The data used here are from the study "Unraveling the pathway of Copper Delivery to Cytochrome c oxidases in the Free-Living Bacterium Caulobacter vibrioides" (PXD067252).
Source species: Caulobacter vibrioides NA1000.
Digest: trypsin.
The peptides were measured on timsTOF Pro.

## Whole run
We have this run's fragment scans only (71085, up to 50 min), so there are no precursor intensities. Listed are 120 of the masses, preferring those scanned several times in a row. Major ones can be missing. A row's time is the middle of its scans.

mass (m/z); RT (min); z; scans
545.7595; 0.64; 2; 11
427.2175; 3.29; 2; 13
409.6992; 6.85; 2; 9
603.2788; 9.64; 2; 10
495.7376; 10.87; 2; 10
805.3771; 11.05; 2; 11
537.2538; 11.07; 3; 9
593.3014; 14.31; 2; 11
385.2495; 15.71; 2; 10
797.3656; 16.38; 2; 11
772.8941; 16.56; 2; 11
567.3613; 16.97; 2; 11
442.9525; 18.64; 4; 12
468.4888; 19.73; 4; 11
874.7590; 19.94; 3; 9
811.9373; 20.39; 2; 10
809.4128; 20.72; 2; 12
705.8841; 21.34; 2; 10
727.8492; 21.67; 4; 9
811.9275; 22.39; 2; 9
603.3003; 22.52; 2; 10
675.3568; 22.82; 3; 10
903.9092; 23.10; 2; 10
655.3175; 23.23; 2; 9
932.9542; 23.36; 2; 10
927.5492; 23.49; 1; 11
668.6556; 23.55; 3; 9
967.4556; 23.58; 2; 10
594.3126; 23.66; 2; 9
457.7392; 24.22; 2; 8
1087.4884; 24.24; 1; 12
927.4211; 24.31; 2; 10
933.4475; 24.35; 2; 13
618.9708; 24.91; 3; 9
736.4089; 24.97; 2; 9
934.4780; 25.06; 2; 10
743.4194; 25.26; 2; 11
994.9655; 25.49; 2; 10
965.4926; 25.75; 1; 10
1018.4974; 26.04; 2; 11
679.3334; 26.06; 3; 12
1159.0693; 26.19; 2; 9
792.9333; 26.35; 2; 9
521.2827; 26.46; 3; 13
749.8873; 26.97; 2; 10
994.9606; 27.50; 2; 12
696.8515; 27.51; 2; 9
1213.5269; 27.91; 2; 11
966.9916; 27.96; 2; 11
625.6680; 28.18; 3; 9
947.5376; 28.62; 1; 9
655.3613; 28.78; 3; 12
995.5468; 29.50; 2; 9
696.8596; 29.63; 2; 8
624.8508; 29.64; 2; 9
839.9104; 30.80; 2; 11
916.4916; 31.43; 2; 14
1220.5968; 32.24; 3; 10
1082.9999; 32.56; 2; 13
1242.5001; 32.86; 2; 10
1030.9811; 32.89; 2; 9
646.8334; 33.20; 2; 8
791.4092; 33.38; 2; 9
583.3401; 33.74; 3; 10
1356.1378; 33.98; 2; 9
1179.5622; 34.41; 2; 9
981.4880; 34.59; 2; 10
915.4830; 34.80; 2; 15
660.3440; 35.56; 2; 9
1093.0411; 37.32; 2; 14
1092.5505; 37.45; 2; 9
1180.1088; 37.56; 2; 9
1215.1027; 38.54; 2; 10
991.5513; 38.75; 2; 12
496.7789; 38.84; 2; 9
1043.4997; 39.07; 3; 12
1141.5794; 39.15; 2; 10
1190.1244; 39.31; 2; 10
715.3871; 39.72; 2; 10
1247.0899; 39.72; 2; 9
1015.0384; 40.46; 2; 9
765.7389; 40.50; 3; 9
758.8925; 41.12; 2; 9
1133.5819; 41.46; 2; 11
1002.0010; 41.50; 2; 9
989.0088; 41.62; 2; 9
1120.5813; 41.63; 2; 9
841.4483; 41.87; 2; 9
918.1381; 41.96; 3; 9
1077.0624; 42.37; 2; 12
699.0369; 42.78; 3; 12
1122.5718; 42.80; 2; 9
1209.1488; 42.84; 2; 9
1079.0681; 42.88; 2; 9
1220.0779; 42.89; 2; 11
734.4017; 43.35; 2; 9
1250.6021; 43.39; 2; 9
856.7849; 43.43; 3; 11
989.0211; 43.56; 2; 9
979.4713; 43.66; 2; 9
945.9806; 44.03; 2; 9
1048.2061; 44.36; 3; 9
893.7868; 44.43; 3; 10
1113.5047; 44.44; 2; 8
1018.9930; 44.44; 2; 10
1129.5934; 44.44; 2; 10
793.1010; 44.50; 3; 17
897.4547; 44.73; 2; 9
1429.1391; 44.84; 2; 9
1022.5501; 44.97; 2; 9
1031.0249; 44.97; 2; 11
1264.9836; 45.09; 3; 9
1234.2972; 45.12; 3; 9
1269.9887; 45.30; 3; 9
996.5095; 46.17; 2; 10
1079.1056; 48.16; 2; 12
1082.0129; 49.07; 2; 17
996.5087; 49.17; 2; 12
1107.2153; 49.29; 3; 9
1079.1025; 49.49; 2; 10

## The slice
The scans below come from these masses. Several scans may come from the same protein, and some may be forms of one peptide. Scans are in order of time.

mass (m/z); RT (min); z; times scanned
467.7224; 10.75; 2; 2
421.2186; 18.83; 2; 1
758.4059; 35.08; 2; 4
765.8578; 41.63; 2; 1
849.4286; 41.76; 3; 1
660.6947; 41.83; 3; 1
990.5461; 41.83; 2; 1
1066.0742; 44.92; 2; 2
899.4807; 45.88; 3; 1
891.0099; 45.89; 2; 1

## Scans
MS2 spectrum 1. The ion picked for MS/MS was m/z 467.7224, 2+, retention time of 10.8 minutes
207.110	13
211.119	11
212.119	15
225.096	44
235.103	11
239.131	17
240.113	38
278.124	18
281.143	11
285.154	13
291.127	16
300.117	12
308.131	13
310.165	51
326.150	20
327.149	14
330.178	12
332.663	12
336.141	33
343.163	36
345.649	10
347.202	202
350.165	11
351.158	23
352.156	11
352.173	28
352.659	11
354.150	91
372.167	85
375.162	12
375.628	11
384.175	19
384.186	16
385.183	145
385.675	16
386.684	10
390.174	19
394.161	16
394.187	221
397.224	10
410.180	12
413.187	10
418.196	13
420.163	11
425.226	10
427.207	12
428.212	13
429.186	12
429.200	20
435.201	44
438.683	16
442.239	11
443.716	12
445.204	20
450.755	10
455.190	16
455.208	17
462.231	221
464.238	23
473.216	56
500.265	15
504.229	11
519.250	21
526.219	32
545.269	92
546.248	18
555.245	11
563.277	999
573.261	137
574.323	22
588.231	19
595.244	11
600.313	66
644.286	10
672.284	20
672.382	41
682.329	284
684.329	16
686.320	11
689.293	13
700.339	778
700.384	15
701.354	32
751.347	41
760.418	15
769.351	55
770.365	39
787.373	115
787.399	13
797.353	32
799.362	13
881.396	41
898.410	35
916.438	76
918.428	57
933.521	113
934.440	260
Sequences that fit: {"FSHTDTAR": "99%"}
Marked peaks: 563.277 (y5) | 700.339 (y6) | 682.329 (y6-H2O) | 934.440 (precursor) | 462.231 (y4) | 394.187 (y7++) | 347.202 (y3) | 385.183 (y7-H2O++) | 787.373 (y7) | 545.269 (y5-H2O) | 354.150 (b3-H2O) | 372.167 (b3) | 473.216 (b4) | 769.351 (y7-H2O) | 225.096 (int SH) | 336.141 (b6-H2O++) | 445.204 (y4-NH3) | 588.231 (b5) | 546.248 (y5-NH3) | 455.208 (b4-H2O) | 455.190 (int HTDT) | 385.675 (y7-NH3++) | 207.110 (a2) | 689.293 (b6) | 330.178 (y3-NH3) | 235.103 (b2)

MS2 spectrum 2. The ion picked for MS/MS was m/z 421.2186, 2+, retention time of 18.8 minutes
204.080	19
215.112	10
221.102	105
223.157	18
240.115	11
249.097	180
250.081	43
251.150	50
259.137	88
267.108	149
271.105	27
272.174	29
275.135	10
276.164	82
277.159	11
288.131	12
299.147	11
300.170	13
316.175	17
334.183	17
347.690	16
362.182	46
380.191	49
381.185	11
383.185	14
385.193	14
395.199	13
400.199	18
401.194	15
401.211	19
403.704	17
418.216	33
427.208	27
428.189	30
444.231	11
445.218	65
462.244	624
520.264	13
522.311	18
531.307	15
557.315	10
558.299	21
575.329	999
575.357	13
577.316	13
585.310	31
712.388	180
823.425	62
Sequences that fit: {"EHVFGPR": "70%"}
Marked peaks: 575.329 (y5) | 712.388 (y6) | 249.097 (b2-H2O) | 267.108 (b2) | 272.174 (y2) | 558.299 (y5-NH3)

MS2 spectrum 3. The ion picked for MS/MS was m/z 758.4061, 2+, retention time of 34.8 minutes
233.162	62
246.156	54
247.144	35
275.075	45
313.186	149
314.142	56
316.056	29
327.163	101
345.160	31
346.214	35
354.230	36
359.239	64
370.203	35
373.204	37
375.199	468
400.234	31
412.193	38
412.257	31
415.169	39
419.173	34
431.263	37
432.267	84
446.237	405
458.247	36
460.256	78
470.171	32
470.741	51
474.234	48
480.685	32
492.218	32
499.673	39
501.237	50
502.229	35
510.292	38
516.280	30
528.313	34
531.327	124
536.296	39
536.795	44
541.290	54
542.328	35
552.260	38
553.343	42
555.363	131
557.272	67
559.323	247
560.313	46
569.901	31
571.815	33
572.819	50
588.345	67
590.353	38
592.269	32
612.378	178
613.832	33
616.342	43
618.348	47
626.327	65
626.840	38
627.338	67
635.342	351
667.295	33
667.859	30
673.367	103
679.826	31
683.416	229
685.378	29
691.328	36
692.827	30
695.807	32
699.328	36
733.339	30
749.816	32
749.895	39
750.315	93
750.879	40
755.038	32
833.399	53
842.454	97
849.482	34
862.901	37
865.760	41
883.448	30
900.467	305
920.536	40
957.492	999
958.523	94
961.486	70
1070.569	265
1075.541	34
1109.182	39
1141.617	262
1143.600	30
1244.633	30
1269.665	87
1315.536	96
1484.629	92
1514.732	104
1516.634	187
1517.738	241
Sequences that fit: {"FVQALGGC(+57.02)AGPVIAR": "99%"}
Marked peaks: 957.492 (y10) | 375.199 (b3) | 446.237 (b4) | 635.342 (y13++) | 900.467 (y9) | 1070.569 (y11) | 1141.617 (y12) | 559.323 (b5) | 683.416 (y7) | 612.378 (y6) | 313.186 (int QAL) | 555.363 (y5) | 531.327 (a5) | 673.367 (b7) | 1269.665 (y13) | 588.345 (a6) | 359.239 (y3) | 246.156 (y2) | 833.399 (b8) | 470.741 (y10-NH3++) | 616.342 (b6) | 749.895 (precursor-NH3++) | 247.144 (b2) | 412.257 (int VQAL) | 883.448 (y9-NH3)

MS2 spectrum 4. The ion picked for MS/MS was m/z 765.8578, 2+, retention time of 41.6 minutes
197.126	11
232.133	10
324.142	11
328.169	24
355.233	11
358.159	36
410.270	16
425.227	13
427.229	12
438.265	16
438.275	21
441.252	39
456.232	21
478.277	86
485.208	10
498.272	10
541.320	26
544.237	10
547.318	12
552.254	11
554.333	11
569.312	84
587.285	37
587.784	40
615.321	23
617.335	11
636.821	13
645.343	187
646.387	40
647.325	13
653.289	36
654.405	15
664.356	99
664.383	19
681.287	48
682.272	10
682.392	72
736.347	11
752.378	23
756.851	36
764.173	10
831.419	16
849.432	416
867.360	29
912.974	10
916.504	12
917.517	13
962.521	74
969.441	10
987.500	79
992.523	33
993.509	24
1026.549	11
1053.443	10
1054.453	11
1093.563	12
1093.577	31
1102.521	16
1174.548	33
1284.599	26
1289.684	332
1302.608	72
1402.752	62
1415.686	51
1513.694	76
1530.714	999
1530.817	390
Sequences that fit: {"DLEADHWWFVGR": "99%"}
Marked peaks: 1530.714 (precursor) | 664.356 (y5) | 478.277 (y4) | 987.500 (y7) | 1302.608 (y10) | 1415.686 (y11) | 681.287 (b6) | 587.784 (y9++ isotope) | 587.285 (y9++) | 756.851 (precursor-H2O++) | 358.159 (b3) | 653.289 (a6) | 867.360 (b7) | 1284.599 (y10-H2O) | 1102.521 (y8) | 647.325 (y5-NH3) | 1054.453 (b8 isotope) | 1053.443 (b8)

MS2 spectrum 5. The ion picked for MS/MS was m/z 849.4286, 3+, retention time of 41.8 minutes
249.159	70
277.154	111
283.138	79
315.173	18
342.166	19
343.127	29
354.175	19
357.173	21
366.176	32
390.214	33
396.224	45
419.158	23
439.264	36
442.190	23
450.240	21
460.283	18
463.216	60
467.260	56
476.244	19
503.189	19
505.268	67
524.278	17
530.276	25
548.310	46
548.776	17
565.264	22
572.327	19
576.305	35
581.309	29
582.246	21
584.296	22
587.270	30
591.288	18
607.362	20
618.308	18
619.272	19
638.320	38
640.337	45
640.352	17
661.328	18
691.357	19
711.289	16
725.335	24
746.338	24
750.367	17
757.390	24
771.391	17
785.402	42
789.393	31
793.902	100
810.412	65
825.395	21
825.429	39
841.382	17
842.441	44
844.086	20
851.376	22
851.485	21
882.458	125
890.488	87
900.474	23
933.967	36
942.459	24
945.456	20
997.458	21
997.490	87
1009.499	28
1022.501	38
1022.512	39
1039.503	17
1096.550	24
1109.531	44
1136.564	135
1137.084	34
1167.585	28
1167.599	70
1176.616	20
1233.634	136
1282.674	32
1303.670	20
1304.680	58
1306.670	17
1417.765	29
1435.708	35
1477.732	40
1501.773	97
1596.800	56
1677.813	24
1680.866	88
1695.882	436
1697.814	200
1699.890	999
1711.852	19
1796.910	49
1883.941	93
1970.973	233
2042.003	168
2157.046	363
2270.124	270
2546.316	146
Sequences that fit: {"YLIDASSVTGQMIAVDGGQHLGWK": "99%"}
Marked peaks: 2157.046 (b21) | 2270.124 (y22) | 1970.973 (y19) | 1697.814 (y16) | 2042.003 (y20) | 882.458 (y8) | 277.154 (b2) | 1883.941 (y18) | 997.490 (y9) | 249.159 (a2) | 505.268 (b4) | 1596.800 (y15) | 1796.910 (y17) | 548.310 (a5) | 825.429 (y7) | 1022.501 (b20++) | 933.967 (y18-NH3++) | 576.305 (b5) | 390.214 (y3) | 1167.585 (y11) | 1096.550 (y10) | 942.459 (y18++) | 584.296 (y11++) | 750.367 (b7) | 548.776 (y10++) | 640.352 (y5)

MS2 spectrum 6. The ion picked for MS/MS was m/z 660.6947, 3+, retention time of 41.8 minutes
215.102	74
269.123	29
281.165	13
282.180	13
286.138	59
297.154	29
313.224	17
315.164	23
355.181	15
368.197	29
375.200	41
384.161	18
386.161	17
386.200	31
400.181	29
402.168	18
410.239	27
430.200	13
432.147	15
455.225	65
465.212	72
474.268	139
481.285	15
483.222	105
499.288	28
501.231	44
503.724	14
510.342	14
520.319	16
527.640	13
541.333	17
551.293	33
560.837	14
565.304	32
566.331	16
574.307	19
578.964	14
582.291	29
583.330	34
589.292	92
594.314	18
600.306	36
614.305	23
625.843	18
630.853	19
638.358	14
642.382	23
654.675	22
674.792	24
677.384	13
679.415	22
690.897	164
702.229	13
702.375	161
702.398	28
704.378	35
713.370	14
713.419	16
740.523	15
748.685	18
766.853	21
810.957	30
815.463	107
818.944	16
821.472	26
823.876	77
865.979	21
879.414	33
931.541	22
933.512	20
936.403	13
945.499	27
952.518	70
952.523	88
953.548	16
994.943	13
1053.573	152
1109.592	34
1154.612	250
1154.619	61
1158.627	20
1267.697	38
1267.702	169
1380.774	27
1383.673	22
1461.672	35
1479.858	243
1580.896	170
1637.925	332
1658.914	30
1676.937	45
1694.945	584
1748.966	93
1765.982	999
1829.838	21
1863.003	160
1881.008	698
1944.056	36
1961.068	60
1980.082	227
Sequences that fit: {"VDAGGTVILTTHILDVAER": "99%"}
Marked peaks: 1765.982 (y17) | 1881.008 (y18) | 1694.945 (y16) | 1637.925 (y15) | 1479.858 (y13) | 1980.082 (precursor) | 1580.896 (y14) | 1267.702 (y11) | 690.897 (y12++) | 702.375 (y6) | 1863.003 (y18-H2O) | 1053.573 (y9) | 474.268 (y4) | 815.463 (y7) | 483.222 (b6-H2O) | 1748.966 (y17-NH3) | 589.292 (y5) | 952.523 (y8) | 215.102 (b2) | 1154.619 (y10) | 286.138 (b3) | 1676.937 (b17) | 501.231 (b6) | 375.200 (y3) | 600.306 (b7) | 1658.914 (b17-H2O) | 810.957 (y15-NH3++) | 400.181 (b5) | 582.291 (b7-H2O) | 1380.774 (y12) | 315.164 (int GGTV) | 630.853 (b13-H2O++) | 574.307 (b12-H2O++) | 625.843 (y11-NH3++)

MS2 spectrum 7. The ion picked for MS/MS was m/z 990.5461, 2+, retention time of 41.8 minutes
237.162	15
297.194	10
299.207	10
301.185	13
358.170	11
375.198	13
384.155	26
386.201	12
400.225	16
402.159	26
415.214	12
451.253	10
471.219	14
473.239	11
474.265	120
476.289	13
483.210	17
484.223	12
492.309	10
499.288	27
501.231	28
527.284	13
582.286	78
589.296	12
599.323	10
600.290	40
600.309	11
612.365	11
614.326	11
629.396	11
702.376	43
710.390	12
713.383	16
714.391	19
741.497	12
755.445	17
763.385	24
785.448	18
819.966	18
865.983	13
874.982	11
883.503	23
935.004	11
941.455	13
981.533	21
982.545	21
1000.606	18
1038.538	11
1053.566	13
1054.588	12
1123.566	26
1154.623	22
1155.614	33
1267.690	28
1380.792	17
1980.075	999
The same neutral mass as scan 6, at another charge and at about the same time. The peaks in common include scan 6's y3, y4, y5, y6, y9, y10, y11 and y12.
Sequences that fit: {"VDAGGTVILTTHILDVAER": "99%"}
Marked peaks: 1980.075 (precursor) | 474.265 (y4) | 582.286 (b7-H2O) | 702.376 (y6) | 600.290 (b7) | 501.231 (b6) | 1267.690 (y11) | 883.503 (y17++) | 1154.623 (y10) | 981.533 (precursor-H2O++) | 1380.792 (y12) | 483.210 (b6-H2O) | 713.383 (b8) | 375.198 (y3) | 527.284 (y9++) | 1053.566 (y9) | 589.296 (y5) | 358.170 (y3-NH3) | 874.982 (y17-NH3++)

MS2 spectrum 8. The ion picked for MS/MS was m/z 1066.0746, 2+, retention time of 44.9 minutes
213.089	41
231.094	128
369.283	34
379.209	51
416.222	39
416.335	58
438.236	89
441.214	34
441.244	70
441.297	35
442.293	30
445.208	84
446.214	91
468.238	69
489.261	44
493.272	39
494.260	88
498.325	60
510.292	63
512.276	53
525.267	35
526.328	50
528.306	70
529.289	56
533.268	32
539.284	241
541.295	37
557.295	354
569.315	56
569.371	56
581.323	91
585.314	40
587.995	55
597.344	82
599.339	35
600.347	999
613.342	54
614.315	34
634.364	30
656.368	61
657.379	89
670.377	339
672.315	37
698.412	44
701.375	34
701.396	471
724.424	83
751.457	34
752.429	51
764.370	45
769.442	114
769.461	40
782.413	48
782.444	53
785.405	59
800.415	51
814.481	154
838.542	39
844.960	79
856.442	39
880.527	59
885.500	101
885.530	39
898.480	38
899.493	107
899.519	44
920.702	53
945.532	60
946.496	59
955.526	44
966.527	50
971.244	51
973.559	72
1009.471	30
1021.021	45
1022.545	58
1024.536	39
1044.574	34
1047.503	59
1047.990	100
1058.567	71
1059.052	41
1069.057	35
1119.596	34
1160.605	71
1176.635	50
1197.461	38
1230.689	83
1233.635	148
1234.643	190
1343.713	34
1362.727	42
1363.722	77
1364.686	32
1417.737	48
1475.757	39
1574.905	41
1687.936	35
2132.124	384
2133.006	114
Sequences that fit: {"AATEALLVEGGFSALTPSAIGR": "99%"}
Marked peaks: 600.347 (y6) | 701.396 (y7) | 557.295 (b6) | 670.377 (b7) | 539.284 (b6-H2O) | 1234.643 (y13 isotope) | 814.481 (y8) | 1233.635 (y13) | 769.442 (b8) | 1176.635 (y12) | 955.526 (b10) | 1362.727 (y14) | 885.530 (y9) | 898.480 (b9) | 1687.936 (y17) | 1119.596 (y11)

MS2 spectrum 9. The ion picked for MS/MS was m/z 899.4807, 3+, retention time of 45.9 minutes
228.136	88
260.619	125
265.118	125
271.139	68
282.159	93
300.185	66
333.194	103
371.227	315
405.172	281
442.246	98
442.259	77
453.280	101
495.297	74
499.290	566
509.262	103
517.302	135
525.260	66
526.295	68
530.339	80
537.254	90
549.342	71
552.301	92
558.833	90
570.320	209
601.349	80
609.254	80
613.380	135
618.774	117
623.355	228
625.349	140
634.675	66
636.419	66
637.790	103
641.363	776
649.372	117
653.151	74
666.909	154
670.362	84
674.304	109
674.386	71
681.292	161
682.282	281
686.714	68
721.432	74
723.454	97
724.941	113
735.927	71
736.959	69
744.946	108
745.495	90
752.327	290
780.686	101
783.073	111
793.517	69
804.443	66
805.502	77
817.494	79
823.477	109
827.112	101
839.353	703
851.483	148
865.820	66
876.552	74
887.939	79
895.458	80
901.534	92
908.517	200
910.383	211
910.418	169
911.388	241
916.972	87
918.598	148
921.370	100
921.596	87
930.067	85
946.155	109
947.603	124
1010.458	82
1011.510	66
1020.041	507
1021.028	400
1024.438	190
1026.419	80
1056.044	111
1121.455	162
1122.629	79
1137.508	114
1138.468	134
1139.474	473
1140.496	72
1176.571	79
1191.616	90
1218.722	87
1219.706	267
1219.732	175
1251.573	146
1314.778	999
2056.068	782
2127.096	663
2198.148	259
Sequences that fit: {"SLVAQAAPLGPLTLLINNASAFEDDR": "99%"}
Marked peaks: 1314.778 (b14-H2O) | 2056.068 (y19) | 641.363 (b7) | 839.353 (y7) | 2127.096 (y20) | 499.290 (b5) | 1020.041 (y19-NH3++) | 371.227 (b4) | 752.327 (y6) | 405.172 (y3) | 1219.706 (b13) | 2198.148 (y21) | 911.388 (y8 isotope) | 623.355 (b7-H2O) | 910.383 (y8) | 570.320 (b6) | 908.517 (b10) | 1024.438 (y9) | 1121.455 (y10-NH3) | 681.292 (y5) | 851.483 (b9) | 1251.573 (y11) | 1138.468 (y10) | 674.304 (y12-NH3++) | 228.136 (int IN) | 271.139 (int AQA)

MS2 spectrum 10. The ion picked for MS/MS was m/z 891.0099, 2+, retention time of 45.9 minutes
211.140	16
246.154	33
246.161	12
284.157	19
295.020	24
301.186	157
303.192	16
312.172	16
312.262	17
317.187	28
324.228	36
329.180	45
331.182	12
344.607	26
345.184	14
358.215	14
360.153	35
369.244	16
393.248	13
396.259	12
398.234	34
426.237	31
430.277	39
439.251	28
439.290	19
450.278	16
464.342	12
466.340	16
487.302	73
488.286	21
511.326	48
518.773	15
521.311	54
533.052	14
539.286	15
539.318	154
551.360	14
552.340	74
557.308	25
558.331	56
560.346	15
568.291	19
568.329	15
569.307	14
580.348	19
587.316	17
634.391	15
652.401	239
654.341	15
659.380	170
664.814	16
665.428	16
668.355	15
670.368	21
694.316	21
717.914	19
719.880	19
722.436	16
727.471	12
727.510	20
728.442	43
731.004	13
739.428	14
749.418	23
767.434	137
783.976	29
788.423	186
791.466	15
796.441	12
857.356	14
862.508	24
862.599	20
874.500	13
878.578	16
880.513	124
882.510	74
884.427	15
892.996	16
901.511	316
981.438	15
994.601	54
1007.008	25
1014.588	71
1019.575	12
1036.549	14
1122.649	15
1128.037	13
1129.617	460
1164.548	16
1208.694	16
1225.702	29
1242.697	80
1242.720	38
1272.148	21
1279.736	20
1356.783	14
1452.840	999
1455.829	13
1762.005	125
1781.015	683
Sequences that fit: {"ASGLPLIDILETAGLAAR": "99%"}
Marked peaks: 1452.840 (y14) | 1781.015 (precursor) | 1129.617 (y11) | 901.511 (y9) | 652.401 (b7) | 788.423 (y8) | 659.380 (y7) | 301.186 (a4) | 539.318 (b6) | 767.434 (b8) | 880.513 (b9) | 1242.697 (y12) | 882.510 (precursor-NH3++) | 552.340 (int PLIDI) | 487.302 (y5) | 1014.588 (y10) | 558.331 (y6) | 521.311 (b6-H2O) | 511.326 (a6) | 329.180 (b4) | 430.277 (y4) | 324.228 (int LPL) | 246.154 (y2) | 426.237 (b5) | 439.251 (int PLID) | 317.187 (y3) | 862.508 (b9-H2O) | 749.418 (b8-H2O) | 717.914 (y14-H2O++) | 634.391 (b7-H2O) | 1122.649 (b11) | 739.428 (a8)

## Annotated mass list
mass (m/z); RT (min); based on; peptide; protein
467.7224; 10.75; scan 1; FSHTDTAR; Bcr/CflA family efflux transporter (A0A0H3C6Z2)
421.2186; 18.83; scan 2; EHVFGPR (uncertain); DUF2285 domain-containing protein (A0A258D4G0), if the peptide is right
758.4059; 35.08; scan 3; FVQALGGC(+57.02)AGPVIAR; Bcr/CflA family efflux transporter (A0A0H3C6Z2)
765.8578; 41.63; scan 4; DLEADHWWFVGR; Methyltransferase (A0A0H3CAG4)
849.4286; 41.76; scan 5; YLIDASSVTGQMIAVDGGQHLGWK; SDR pteridine reductase (A0A0H3C5D6)
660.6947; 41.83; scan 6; VDAGGTVILTTHILDVAER; ABC transporter ATP-binding protein (A0A0H3C816)
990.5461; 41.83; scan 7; VDAGGTVILTTHILDVAER; ABC transporter ATP-binding protein (A0A0H3C816)
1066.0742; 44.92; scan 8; AATEALLVEGGFSALTPSAIGR; TetR-family transcriptional regulator (A0A0H3CBC7)
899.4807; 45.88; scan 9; SLVAQAAPLGPLTLLINNASAFEDDR; SDR pteridine reductase (A0A0H3C5D6)
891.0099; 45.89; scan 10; ASGLPLIDILETAGLAAR; Aspartate racemase (A0A0H3C877)

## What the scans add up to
- Scans 1 and 3: 2 peptides of Bcr/CflA family efflux transporter (CCNA_01288, A0A0H3C6Z2). These scans cover residues 110-124 and 131-138 of its 405 residues.
- Scans 5 and 9: 2 peptides of SDR pteridine reductase (CCNA_00422, A0A0H3C5D6). These scans cover residues 71-96 and 220-243 of its 250 residues.